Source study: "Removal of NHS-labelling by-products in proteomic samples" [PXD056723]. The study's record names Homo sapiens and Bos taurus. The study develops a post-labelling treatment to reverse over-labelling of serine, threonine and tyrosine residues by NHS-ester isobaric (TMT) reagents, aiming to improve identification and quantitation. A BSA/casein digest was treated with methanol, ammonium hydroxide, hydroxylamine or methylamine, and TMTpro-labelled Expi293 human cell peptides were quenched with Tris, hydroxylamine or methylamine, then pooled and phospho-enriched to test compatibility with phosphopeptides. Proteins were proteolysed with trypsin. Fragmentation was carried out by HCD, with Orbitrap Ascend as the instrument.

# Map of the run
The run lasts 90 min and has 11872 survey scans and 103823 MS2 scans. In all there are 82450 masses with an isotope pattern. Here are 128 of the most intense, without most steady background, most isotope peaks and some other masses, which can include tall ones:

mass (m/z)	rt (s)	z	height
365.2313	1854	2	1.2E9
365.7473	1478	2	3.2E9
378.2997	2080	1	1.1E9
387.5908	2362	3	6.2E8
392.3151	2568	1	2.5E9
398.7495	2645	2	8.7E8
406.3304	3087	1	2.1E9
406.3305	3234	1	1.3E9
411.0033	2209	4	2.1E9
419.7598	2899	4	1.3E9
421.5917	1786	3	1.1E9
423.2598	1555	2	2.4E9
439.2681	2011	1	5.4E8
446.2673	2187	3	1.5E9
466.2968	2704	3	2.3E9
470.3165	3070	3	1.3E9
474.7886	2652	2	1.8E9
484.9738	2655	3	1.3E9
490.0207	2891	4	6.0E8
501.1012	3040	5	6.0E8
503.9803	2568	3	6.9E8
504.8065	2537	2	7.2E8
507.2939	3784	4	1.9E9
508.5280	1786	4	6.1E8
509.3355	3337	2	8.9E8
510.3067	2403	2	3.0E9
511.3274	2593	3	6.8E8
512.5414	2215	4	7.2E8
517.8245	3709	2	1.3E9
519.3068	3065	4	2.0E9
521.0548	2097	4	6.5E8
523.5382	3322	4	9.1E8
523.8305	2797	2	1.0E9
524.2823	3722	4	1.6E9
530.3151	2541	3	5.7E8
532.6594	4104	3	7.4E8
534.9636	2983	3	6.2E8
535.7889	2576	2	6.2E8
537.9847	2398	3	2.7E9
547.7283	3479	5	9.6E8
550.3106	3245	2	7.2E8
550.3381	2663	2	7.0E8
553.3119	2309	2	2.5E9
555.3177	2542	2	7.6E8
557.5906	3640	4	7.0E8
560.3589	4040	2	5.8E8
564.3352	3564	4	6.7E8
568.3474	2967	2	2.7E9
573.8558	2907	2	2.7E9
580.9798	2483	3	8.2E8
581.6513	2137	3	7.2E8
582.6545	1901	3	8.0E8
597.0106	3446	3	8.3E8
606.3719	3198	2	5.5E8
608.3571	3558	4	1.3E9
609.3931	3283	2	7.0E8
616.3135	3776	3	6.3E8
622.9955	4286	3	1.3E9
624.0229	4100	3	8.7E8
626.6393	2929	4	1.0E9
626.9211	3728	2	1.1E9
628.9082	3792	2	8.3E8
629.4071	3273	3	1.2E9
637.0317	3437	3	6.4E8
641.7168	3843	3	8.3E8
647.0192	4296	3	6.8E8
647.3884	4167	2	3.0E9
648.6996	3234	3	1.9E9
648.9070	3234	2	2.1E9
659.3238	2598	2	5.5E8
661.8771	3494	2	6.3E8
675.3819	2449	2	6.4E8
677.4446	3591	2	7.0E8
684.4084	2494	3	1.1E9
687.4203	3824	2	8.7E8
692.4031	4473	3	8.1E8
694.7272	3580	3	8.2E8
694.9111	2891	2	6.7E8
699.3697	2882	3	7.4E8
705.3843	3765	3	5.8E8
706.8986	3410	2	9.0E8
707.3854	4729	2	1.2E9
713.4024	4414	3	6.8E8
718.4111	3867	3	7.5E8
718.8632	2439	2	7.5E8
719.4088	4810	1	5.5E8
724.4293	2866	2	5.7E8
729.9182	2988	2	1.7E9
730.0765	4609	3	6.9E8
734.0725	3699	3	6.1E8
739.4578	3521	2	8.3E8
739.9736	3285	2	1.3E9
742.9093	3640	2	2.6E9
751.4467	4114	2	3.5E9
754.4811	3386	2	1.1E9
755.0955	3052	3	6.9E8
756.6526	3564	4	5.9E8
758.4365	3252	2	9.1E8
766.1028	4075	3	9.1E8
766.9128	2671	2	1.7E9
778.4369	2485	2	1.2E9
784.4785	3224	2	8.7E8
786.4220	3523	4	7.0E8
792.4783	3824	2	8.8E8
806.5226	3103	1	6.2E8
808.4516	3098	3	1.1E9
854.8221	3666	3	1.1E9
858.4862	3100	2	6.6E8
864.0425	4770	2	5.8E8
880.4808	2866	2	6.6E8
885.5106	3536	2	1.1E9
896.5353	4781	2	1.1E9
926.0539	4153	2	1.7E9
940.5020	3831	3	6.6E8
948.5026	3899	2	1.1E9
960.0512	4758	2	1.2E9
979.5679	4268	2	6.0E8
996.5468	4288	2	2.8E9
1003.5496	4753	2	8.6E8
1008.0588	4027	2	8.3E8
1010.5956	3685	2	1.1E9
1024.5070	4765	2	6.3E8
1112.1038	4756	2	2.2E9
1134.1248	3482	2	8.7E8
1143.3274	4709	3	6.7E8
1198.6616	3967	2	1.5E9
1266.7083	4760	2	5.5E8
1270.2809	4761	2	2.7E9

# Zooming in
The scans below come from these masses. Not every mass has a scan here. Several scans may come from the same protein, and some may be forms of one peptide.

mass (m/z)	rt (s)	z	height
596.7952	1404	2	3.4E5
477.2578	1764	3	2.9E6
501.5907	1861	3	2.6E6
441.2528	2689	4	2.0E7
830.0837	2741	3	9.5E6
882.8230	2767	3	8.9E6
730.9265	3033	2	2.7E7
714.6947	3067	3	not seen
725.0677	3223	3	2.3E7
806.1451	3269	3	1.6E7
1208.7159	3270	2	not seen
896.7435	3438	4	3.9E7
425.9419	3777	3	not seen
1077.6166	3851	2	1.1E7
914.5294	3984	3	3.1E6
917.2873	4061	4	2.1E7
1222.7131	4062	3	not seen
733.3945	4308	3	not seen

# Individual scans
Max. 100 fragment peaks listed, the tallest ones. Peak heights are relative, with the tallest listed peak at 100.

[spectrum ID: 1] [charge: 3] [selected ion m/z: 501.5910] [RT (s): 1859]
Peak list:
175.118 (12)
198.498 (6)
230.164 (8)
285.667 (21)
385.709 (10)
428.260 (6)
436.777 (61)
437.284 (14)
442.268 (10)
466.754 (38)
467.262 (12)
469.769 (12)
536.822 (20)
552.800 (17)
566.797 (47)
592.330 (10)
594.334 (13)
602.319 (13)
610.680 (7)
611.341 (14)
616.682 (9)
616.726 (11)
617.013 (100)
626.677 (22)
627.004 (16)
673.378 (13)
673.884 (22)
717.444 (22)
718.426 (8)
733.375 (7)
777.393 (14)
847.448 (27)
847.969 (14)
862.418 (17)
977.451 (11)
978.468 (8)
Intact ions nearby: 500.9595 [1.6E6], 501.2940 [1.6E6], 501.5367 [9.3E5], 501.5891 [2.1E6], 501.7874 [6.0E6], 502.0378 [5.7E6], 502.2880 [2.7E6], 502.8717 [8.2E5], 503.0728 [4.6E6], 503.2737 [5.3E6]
Annotation:
y1 +R: 175.118
y5: 602.319
y6 +M: 733.375
y7 +E: 862.418
b1 +[+304.2071]-H: 442.268
b2 2+ +Q: 285.667
b4 2+ +AE: 385.709
Candidate peptides:
1. [+304.2071]-HQAEMALNER - very likely
From: SH2/SH3 adapter protein NCK1 (NCK1, P16333)

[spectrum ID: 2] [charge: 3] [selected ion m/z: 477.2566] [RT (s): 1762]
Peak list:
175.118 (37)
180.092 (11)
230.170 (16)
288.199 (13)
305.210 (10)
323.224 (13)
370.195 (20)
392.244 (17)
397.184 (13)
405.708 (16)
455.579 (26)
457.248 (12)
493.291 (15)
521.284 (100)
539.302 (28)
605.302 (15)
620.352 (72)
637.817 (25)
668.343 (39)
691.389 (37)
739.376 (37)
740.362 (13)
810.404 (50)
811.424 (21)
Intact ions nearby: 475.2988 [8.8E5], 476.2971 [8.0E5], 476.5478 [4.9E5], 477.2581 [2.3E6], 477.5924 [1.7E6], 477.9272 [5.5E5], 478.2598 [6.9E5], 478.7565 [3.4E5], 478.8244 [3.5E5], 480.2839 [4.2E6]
Annotation:
y1 +R: 175.118
y2 +L: 288.199
y4 +NH: 539.302
y5 +E: 668.343
y6 +A: 739.376
y6 2+: 370.195
y7 +A: 810.404
y7 2+: 405.708
b1 +[+304.2071]-S: 392.244
b2 +E: 521.284
b3 +V: 620.352
b4 +A: 691.389
a2: 493.291
whole tag: 305.210
Candidate peptides:
1. [+304.2071]-SEVAAENHLR - near certain
From: Protein disulfide-isomerase A5 (PDIA5, Q14554)

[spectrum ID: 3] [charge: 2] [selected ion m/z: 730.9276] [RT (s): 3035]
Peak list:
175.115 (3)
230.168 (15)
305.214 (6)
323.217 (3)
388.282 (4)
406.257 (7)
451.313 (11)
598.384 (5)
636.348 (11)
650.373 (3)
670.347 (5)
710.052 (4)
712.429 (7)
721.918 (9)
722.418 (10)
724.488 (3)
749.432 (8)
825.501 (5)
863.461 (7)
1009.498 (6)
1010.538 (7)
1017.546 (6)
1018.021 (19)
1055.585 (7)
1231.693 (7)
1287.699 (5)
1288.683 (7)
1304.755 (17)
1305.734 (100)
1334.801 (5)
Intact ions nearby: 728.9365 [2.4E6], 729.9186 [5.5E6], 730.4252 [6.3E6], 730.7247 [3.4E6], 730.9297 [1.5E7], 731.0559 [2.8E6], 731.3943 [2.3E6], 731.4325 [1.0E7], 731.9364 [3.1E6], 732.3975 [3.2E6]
Annotation:
y1 +K[+304.2071]: 451.313
y2 +F: 598.384
y3 +N: 712.429
y4 +I: 825.501
y6 +TE: 1055.585
b1 +[+304.2071]-T: 406.257
b3 +TE: 636.348
b4 +I: 749.432
b5 +N: 863.461
b6 +F: 1010.538
parent-H2O 2+: 721.918
parent-NH3 2+: 722.418
whole tag: 305.214
Candidate peptides:
1. [+304.2071]-TTEINFK[+304.2071] - near certain
From: Cellular retinoic acid-binding protein 2 (CRABP2, P29373) (or a close relative)

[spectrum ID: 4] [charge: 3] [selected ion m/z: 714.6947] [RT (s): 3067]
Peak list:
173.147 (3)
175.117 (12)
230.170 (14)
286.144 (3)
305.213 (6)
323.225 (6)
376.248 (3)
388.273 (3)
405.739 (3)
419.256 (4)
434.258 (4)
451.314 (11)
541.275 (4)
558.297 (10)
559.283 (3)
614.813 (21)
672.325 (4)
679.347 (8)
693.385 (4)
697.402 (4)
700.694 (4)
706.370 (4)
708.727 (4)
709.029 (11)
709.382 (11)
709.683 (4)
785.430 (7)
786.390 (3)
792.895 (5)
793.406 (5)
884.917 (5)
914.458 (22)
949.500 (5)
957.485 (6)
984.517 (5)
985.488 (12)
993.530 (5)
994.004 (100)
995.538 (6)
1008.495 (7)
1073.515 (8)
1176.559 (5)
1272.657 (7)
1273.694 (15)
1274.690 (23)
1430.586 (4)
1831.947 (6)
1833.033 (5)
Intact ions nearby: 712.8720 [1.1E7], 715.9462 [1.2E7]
Annotation:
y1 +R: 175.117
y5: 558.297
y6 +N: 672.325
y7 +L: 785.430
y8 +E: 914.458
y10 +FD: 1176.559
b1 +[+304.2071]-A: 376.248
b8 2+: 614.813
b9 2+ +E: 679.347
b11 2+ +LN: 792.895
y2-NH3: 286.144
y5-NH3: 541.275
b6-NH3: 949.500
parent-NH3 3+: 709.029
whole tag: 305.213
Candidate peptides:
1. [+304.2071]-AFTGREFDELNPSAQR - very likely
From: Sarcoplasmic/endoplasmic reticulum calcium ATPase 2 (ATP2A2, P16615)

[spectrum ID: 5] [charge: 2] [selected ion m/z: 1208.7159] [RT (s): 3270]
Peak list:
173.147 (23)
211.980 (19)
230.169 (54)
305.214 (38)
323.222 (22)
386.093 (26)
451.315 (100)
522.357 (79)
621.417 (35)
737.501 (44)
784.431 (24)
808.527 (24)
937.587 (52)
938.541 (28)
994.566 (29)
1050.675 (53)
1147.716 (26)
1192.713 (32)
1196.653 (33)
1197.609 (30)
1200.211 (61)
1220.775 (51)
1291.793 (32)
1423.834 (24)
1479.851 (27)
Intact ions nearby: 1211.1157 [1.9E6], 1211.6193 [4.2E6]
Annotation:
y1 +K[+304.2071]: 451.315
y2 +A: 522.357
y3 +V: 621.417
y8: 994.566
y10 +AM: 1196.653
y13 +IGI: 1479.851
b1 +[+304.2071]-K[+304.2071]: 737.501
b3 +AE: 937.587
b4 +I: 1050.675
b6 +GI: 1220.775
b7 +A: 1291.793
parent-NH3 2+: 1200.211
whole tag: 305.214
Candidate peptides:
1. [+304.2071]-K[+304.2071]AEIGIAMGSGTAVAK[+304.2071] - very likely
From: Sarcoplasmic/endoplasmic reticulum calcium ATPase 2 (ATP2A2, P16615) (or a close relative)

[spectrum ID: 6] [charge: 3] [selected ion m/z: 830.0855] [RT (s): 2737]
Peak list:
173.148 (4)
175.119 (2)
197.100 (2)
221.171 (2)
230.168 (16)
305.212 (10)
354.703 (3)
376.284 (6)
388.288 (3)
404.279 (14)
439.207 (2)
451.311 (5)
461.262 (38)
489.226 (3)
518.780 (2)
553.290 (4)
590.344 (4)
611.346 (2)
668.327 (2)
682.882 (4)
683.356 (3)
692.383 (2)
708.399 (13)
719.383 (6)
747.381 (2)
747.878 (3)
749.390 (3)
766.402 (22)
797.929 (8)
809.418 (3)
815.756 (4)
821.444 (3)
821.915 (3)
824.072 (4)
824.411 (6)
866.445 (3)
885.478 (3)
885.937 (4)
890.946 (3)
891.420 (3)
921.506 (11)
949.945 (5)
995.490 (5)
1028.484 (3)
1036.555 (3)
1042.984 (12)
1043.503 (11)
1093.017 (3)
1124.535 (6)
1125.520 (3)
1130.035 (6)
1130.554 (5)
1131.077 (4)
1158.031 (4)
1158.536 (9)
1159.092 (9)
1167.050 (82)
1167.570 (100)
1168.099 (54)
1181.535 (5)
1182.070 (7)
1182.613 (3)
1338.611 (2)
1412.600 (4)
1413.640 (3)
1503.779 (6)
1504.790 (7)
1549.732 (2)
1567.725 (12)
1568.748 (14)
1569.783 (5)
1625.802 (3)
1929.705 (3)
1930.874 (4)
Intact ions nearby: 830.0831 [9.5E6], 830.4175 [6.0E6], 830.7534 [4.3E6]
Annotation:
y1 +K[+304.2071]: 451.311
y2 +C[+57.0215]: 611.346
y3 +P: 708.399
y3 2+: 354.703
y5 +GR: 921.506
y5 2+: 461.262
y6 +D: 1036.555
y6 2+: 518.780
y10 2+: 747.381
y13 2+ +EFE: 949.945
y15 2+ +GE: 1042.984
b1 +[+304.2071]-V: 404.279
b3 +GE: 590.344
b4 +E: 719.383
b5 +F: 866.445
b6 +E: 995.490
b7 +E: 1124.535
b11: 1567.725
b11-H2O: 1549.732
a1: 376.284
parent-H2O 3+: 824.072
parent-NH3 3+: 824.411
whole tag: 305.212
y10 2+ 13C: 747.878
Candidate peptides:
1. [+304.2071]-VGEEFEEQTVDGRPC[+57.0215]K[+304.2071] - near certain
From: Cellular retinoic acid-binding protein 2 (CRABP2, P29373)

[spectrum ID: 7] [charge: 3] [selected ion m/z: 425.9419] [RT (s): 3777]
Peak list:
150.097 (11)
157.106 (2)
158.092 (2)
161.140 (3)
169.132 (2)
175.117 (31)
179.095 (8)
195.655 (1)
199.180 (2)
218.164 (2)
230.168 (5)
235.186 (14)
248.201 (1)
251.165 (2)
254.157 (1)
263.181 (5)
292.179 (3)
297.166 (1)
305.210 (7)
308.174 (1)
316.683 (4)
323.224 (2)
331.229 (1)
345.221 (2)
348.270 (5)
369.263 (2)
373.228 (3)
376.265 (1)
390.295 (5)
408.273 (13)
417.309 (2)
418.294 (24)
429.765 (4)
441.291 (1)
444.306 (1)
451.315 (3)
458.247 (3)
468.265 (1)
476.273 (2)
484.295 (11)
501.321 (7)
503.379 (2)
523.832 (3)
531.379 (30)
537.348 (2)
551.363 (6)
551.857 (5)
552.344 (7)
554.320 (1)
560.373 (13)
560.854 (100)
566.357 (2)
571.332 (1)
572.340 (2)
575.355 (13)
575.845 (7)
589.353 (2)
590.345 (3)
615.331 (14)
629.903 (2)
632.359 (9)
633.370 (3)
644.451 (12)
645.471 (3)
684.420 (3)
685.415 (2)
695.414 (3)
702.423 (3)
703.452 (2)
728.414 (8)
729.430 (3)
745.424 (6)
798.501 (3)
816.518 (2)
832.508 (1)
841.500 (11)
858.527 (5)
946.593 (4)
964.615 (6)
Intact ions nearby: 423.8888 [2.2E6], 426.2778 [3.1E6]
Annotation:
y1 +R: 175.117
y3 +LR: 444.306
y4 +G: 501.321
y4 2+: 251.165
y5 +M: 632.359
y5 2+: 316.683
y6 2+ +L: 373.228
y7 +L: 858.527
y7 2+: 429.765
b1 +[+304.2071]-I: 418.294
b2 +L: 531.379
b3 +L: 644.451
b5 +MG: 832.508
b7 2+ +LR: 551.363
y1-H2O: 157.106
y1-NH3: 158.092
y4-NH3: 484.295
y5-NH3: 615.331
y5-NH3 2+: 308.174
y6-NH3: 728.414
y7-NH3: 841.500
a1: 390.295
a2: 503.379
int MGLR: 458.247
whole tag: 305.210
Candidate peptides:
1. [+304.2071]-ILLMGLRR - near certain
From: Ras-related GTP-binding protein C (RRAGC, Q9HB90) (or a close relative)

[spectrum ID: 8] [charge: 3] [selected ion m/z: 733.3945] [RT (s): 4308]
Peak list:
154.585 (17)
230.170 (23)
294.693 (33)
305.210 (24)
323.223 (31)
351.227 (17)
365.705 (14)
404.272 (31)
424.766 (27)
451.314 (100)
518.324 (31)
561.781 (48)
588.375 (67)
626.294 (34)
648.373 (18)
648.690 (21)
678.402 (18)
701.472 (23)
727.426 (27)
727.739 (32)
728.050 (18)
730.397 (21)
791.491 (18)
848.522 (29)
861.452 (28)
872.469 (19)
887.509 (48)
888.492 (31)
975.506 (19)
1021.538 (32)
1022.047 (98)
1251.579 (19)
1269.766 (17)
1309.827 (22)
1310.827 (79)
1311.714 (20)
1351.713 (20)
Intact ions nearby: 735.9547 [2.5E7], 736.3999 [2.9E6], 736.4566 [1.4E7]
Annotation:
y1 +K[+304.2071]: 451.314
y2 +H: 588.375
y2 2+: 294.693
y3 +I: 701.472
y3 2+: 351.227
y4 +F: 848.522
y4 2+: 424.766
b2 +[+304.2071]-VN: 518.324
b4 +PD: 730.397
b5 +M: 861.452
b6 +N: 975.506
b8 +FE: 1251.579
parent-NH3 3+: 727.739
whole tag: 305.210
Candidate peptides:
1. [+304.2071]-VNPDMNFEVFIHK[+304.2071] - near certain
From: Ras-related GTP-binding protein C (RRAGC, Q9HB90)

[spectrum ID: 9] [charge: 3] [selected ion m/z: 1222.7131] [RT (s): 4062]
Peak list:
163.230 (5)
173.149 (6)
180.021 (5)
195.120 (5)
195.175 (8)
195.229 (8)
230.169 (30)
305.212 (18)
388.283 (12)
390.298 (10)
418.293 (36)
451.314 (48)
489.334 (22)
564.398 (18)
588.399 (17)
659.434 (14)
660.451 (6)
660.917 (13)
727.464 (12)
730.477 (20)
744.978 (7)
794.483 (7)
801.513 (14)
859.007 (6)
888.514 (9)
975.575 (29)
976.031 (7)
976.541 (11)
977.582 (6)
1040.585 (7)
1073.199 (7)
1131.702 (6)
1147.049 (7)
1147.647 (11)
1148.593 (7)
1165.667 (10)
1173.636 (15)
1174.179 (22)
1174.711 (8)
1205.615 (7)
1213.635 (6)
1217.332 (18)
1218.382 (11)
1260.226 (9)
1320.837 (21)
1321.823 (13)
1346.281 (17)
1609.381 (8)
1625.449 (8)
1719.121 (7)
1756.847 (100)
Annotation:
y1 +K[+304.2071]: 451.314
y2 +I: 564.398
y3 +Y: 727.464
y5 +TF: 975.575
y7 +GD: 1147.647
y15 2+: 1173.636
b1 +[+304.2071]-I: 418.293
b2 +A: 489.334
b3 +V: 588.399
b4 +A: 659.434
b5 +A: 730.477
b6 +A: 801.513
b8 +SK[+304.2071]: 1320.837
b8 2+: 660.917
b10 2+ +PA: 744.978
b12 2+ +VE: 859.007
b14 2+ +IK[+304.2071]: 1131.702
b18 2+: 1346.281
a1: 390.298
whole tag: 305.212
Candidate peptides:
1. [+304.2071]-IAVAAASK[+304.2071]PAVEIK[+304.2071]QEGDTFYIK[+304.2071] - near certain
From: Cellular retinoic acid-binding protein 2 (CRABP2, P29373)

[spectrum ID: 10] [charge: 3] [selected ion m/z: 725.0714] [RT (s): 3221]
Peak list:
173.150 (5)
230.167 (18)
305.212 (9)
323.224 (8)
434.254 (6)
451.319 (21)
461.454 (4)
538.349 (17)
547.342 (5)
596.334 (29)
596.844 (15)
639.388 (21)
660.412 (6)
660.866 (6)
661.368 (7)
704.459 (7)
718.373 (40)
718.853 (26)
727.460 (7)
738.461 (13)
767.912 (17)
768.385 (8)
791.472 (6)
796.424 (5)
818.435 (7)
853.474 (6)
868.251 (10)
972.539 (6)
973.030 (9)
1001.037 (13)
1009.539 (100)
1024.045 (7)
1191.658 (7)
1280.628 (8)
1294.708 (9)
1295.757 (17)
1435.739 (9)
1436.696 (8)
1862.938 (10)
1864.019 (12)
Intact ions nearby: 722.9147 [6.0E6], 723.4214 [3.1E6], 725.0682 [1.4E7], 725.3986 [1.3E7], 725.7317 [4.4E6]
Annotation:
y1 +K[+304.2071]: 451.319
y2 +S: 538.349
y3 +T: 639.388
y4 +V: 738.461
y5 +D: 853.474
b8: 1191.658
b8 2+: 596.334
b9 2+ +E: 660.866
b10 +D: 1435.739
b10 2+: 718.373
b11 2+ +V: 767.912
b12 2+ +T: 818.435
b4-NH3: 727.460
whole tag: 305.212
b9 2+ 13C: 661.368
Candidate peptides:
1. [+304.2071]-RIGIFGQDEDVTSK[+304.2071] - very likely
From: Sarcoplasmic/endoplasmic reticulum calcium ATPase 2 (ATP2A2, P16615)

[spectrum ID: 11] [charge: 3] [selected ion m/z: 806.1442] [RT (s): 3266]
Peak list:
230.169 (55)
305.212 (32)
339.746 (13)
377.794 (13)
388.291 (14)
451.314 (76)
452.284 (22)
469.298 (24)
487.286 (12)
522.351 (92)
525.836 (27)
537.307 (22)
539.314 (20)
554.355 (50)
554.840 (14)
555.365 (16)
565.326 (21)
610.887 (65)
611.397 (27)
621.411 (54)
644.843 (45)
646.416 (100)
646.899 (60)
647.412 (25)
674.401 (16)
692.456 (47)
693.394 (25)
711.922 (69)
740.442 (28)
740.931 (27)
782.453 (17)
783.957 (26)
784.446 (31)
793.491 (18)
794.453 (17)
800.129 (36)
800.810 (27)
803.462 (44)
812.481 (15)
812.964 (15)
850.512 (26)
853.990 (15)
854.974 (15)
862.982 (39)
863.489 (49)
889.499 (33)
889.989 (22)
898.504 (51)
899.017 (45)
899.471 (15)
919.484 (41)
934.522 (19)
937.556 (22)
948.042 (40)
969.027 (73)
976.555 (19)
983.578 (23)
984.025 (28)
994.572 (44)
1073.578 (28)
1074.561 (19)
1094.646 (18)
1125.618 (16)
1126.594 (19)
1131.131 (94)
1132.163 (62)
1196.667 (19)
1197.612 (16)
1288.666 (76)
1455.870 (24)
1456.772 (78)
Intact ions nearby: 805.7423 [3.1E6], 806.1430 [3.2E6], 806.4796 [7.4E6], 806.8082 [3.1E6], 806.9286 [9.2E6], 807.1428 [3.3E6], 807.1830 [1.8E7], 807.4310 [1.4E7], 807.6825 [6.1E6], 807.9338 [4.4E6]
The same neutral mass as scan 5, at another charge and at about the same time. Shared peaks include that scan's y1, y2, y3, y8 and y10.
Annotation:
y1 +K[+304.2071]: 451.314
y2 +A: 522.351
y3 +V: 621.411
y4 +A: 692.456
y5 +T: 793.491
y6 +G: 850.512
y7 +S: 937.556
y8 +G: 994.572
y9 +M: 1125.618
y10 +A: 1196.667
b3 2+ +[+304.2071]-K[+304.2071]AE: 469.298
b4 2+ +I: 525.836
b5 2+ +G: 554.355
b6 2+ +I: 610.887
b7 2+ +A: 646.416
b8 2+ +M: 711.922
b9 2+ +G: 740.442
b10 2+ +S: 783.957
b11 2+ +G: 812.481
b12 2+ +T: 862.982
b13 2+ +A: 898.504
b14 2+ +V: 948.042
b15 2+ +A: 983.578
y8-H2O: 976.555
b11-H2O 2+: 803.462
b12-H2O 2+: 853.990
b13-H2O 2+: 889.499
b13-NH3 2+: 889.989
parent-H2O 3+: 800.129
whole tag: 305.212
b12 2+ 13C: 863.489
Candidate peptides:
1. [+304.2071]-K[+304.2071]AEIGIAMGSGTAVAK[+304.2071] - near certain
From: Sarcoplasmic/endoplasmic reticulum calcium ATPase 2 (ATP2A2, P16615) (or a close relative)

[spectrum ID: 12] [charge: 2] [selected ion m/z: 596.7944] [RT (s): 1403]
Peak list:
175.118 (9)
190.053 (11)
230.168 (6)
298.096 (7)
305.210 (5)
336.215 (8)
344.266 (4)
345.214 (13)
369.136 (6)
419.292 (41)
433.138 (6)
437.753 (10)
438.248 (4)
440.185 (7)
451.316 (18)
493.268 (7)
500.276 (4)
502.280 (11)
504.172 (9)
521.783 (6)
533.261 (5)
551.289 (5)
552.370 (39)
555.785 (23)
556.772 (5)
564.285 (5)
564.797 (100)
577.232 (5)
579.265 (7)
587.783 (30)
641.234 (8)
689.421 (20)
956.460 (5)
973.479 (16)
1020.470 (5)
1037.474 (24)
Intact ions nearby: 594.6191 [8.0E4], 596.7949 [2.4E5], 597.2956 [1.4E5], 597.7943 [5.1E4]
Annotation:
y1 +K[+304.2071]: 451.316
y2 +T: 552.370
y3 +H: 689.421
y5 2+ +NA: 437.753
y6 2+ +E: 502.280
b1 +[+42.0106]-M[+15.9949]: 190.053
b3 +EN: 433.138
b4 +A: 504.172
b5 +H: 641.234
y6-H2O 2+: 493.268
b3-CH4SO: 369.136
b5-CH4SO: 577.232
parent-CH4SO 2+: 564.797
Candidate peptides:
1. [+42.0106]-M[+15.9949]ENAHTK[+304.2071] - near certain
From: Sarcoplasmic/endoplasmic reticulum calcium ATPase 2 (ATP2A2, P16615)

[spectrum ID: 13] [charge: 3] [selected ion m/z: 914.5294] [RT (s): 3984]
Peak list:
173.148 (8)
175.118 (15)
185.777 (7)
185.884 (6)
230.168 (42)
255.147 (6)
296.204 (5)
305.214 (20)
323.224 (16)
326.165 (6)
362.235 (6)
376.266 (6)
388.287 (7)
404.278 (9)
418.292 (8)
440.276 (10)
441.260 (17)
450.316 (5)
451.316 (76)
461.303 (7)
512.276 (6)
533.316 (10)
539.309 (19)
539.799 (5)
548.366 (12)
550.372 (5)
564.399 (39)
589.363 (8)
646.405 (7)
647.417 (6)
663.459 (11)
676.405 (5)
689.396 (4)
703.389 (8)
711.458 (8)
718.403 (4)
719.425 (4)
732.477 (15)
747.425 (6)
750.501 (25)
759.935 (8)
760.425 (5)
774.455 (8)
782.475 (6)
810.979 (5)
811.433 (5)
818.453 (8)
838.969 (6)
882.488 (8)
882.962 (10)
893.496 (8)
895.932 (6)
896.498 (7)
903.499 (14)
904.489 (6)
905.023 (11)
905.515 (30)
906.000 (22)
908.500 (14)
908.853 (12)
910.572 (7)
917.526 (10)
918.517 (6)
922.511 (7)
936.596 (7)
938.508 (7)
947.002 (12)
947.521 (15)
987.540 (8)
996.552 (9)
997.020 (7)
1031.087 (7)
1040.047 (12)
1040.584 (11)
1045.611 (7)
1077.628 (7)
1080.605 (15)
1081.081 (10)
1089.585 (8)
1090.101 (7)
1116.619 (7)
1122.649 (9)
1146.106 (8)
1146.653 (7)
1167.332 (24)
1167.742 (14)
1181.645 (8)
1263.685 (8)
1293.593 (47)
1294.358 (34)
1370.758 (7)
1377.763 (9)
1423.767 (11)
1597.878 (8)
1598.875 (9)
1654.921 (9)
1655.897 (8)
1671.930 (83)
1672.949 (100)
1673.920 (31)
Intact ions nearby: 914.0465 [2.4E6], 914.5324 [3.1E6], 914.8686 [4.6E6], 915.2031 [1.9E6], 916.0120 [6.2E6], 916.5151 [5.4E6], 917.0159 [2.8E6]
Annotation:
y1 +K[+304.2071]: 451.316
y2 +I: 564.399
y3 +V: 663.459
y4 +S: 750.501
y6 +SV: 936.596
y7 2+ +E: 533.316
y8 +G: 1122.649
b7: 1077.628
b7 2+: 539.309
b10 2+ +QSI: 703.389
b11 2+ +L: 759.935
b13 2+ +TG: 838.969
b14 2+ +E: 903.499
b15 2+ +S: 947.002
b16 2+ +V: 996.552
b17 2+ +S: 1040.047
b18 2+ +V: 1089.585
y4-H2O: 732.477
y12-NH3 2+: 760.425
y18-NH3 2+: 1116.619
b4-H2O: 689.396
b15-NH3 2+: 938.508
b16-H2O 2+: 987.540
b18-H2O 2+: 1080.605
b18-NH3 2+: 1081.081
parent-NH3 3+: 908.853
Candidate peptides:
1. [+304.2071]-STTLRVDQSILTGESVSVIK[+304.2071] - near certain
From: Sarcoplasmic/endoplasmic reticulum calcium ATPase 2 (ATP2A2, P16615) (or a close relative)

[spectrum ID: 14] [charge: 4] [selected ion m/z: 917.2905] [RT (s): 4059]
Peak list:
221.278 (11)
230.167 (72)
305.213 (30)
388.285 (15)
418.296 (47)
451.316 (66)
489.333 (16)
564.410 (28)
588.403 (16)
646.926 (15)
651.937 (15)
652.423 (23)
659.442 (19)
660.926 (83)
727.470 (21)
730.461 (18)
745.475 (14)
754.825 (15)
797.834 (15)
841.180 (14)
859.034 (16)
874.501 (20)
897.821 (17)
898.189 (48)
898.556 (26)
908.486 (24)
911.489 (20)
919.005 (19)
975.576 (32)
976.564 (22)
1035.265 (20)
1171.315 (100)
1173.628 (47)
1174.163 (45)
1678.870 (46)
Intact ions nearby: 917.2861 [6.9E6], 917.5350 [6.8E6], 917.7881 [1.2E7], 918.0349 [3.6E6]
Same neutral mass as scan 9, in a different charge state and at about the same time. Recurring here: scan 9's b2, b3, b4, b8 2+, y1, y2, y3 and y5.
Annotation:
y1 +K[+304.2071]: 451.316
y2 +I: 564.410
y3 +Y: 727.470
y5 +TF: 975.576
y10 2+: 919.005
b1 +[+304.2071]-I: 418.296
b2 +A: 489.333
b3 +V: 588.403
b4 +A: 659.442
b8 2+: 660.926
b12 2+: 859.034
b14 3+ +IK[+304.2071]: 754.825
b8-NH3 2+: 652.423
whole tag: 305.213
Candidate peptides:
1. [+304.2071]-IAVAAASK[+304.2071]PAVEIK[+304.2071]QEGDTFYIK[+304.2071] - near certain
From: Cellular retinoic acid-binding protein 2 (CRABP2, P29373)

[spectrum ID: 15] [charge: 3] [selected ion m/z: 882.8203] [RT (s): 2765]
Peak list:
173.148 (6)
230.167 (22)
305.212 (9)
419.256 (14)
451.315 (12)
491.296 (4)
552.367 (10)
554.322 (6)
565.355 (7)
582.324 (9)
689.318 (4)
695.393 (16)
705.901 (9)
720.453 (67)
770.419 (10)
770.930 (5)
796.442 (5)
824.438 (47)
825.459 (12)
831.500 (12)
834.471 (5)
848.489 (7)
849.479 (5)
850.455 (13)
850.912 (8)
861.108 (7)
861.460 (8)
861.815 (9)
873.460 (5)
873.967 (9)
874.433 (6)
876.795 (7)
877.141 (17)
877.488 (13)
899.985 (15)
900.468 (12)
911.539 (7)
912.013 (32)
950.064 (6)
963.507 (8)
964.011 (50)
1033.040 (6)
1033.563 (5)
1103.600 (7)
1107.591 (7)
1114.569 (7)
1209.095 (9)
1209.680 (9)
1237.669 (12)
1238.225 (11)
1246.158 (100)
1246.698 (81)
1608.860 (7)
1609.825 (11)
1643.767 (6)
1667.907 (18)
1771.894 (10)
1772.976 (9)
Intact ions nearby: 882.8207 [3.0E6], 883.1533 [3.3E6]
Annotation:
y1 +K[+304.2071]: 451.315
y2 +T: 552.367
y4 +PA: 720.453
y11 2+: 912.013
b1 +[+304.2071]-N: 419.256
b2 +Y: 582.324
b3 +L: 695.393
b4 +E: 824.438
b9 2+: 850.455
b10 2+ +V: 899.985
b11 2+ +Q: 964.011
y5-NH3: 831.500
a2: 554.322
parent-NH3 3+: 877.141
whole tag: 305.212
Candidate peptides:
1. [+304.2071]-NYLEPGK[+304.2071]EC[+57.0215]VQPATK[+304.2071] - near certain
From: Sarcoplasmic/endoplasmic reticulum calcium ATPase 2 (ATP2A2, P16615)

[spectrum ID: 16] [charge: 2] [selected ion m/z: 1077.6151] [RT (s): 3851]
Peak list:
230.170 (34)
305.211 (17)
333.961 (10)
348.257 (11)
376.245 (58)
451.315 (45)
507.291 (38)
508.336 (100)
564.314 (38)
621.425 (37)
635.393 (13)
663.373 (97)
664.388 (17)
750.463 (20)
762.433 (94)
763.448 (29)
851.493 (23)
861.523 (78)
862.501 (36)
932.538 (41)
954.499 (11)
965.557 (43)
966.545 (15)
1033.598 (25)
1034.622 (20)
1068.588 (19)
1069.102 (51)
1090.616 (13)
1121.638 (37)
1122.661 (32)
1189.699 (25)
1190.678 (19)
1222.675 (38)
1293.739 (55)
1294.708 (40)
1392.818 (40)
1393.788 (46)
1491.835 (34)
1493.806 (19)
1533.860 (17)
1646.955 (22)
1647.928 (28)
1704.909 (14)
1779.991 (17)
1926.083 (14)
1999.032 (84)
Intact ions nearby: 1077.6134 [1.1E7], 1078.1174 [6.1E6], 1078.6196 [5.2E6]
Annotation:
y1 +K[+304.2071]: 451.315
y2 +G: 508.336
y3 +I: 621.425
y4 +E: 750.463
y5 +T: 851.493
y6 +N: 965.557
y8 +GV: 1121.638
y9 +T: 1222.675
y10 +A: 1293.739
y11 +V: 1392.818
y12 +V: 1491.835
y14 +GV: 1647.928
b1 +[+304.2071]-A: 376.245
b2 +M: 507.291
b3 +G: 564.314
b4 +V: 663.373
b5 +V: 762.433
b6 +V: 861.523
b7 +A: 932.538
b8 +T: 1033.598
b9 +G: 1090.616
b10 +V: 1189.699
a1: 348.257
parent-NH3 2+: 1069.102
whole tag: 305.211
Candidate peptides:
1. [+304.2071]-AMGVVVATGVNTEIGK[+304.2071] - near certain
From: Sarcoplasmic/endoplasmic reticulum calcium ATPase 2 (ATP2A2, P16615)

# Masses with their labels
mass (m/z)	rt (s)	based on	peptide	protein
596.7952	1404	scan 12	[+42.0106]-M[+15.9949]ENAHTK[+304.2071]	ATP2A2
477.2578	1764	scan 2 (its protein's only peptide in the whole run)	[+304.2071]-SEVAAENHLR	PDIA5 (rests on one peptide)
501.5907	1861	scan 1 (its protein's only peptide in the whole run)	[+304.2071]-HQAEMALNER	NCK1 (rests on one peptide)
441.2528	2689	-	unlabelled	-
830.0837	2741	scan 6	[+304.2071]-VGEEFEEQTVDGRPC[+57.0215]K[+304.2071]	CRABP2
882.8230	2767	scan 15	[+304.2071]-NYLEPGK[+304.2071]EC[+57.0215]VQPATK[+304.2071]	ATP2A2
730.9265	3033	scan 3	[+304.2071]-TTEINFK[+304.2071]	CRABP2 (or a close relative)
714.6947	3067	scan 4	[+304.2071]-AFTGREFDELNPSAQR	ATP2A2
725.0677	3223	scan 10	[+304.2071]-RIGIFGQDEDVTSK[+304.2071]	ATP2A2
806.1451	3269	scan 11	[+304.2071]-K[+304.2071]AEIGIAMGSGTAVAK[+304.2071]	ATP2A2 (or a close relative)
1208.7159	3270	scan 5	[+304.2071]-K[+304.2071]AEIGIAMGSGTAVAK[+304.2071]	ATP2A2 (or a close relative)
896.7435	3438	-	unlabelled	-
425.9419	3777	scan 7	[+304.2071]-ILLMGLRR	RRAGC (or a close relative)
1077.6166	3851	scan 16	[+304.2071]-AMGVVVATGVNTEIGK[+304.2071]	ATP2A2
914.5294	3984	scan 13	[+304.2071]-STTLRVDQSILTGESVSVIK[+304.2071]	ATP2A2 (or a close relative)
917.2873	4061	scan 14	[+304.2071]-IAVAAASK[+304.2071]PAVEIK[+304.2071]QEGDTFYIK[+304.2071]	CRABP2
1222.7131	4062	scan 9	[+304.2071]-IAVAAASK[+304.2071]PAVEIK[+304.2071]QEGDTFYIK[+304.2071]	CRABP2
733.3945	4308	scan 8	[+304.2071]-VNPDMNFEVFIHK[+304.2071]	RRAGC

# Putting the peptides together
- Scans 3, 6, 9 and 14: 3 peptides of Cellular retinoic acid-binding protein 2 (CRABP2, P29373). These scans cover residues 32-54 and 61-83 of its 138 residues. 1 of the peptides could also come from a close relative.
- Scans 4, 5, 10, 11, 12, 13, 15 and 16: 7 peptides of Sarcoplasmic/endoplasmic reticulum calcium ATPase 2 (ATP2A2, P16615). These scans cover residues 1-7, 170-189, 219-234, 637-666, 712-727 and 989-1003 of its 1042 residues. 2 of the peptides could also come from a close relative.
- Scans 7 and 8: 2 peptides of Ras-related GTP-binding protein C (RRAGC, Q9HB90). These scans cover residues 64-71 and 167-179 of its 399 residues. 1 of the peptides could also come from a close relative.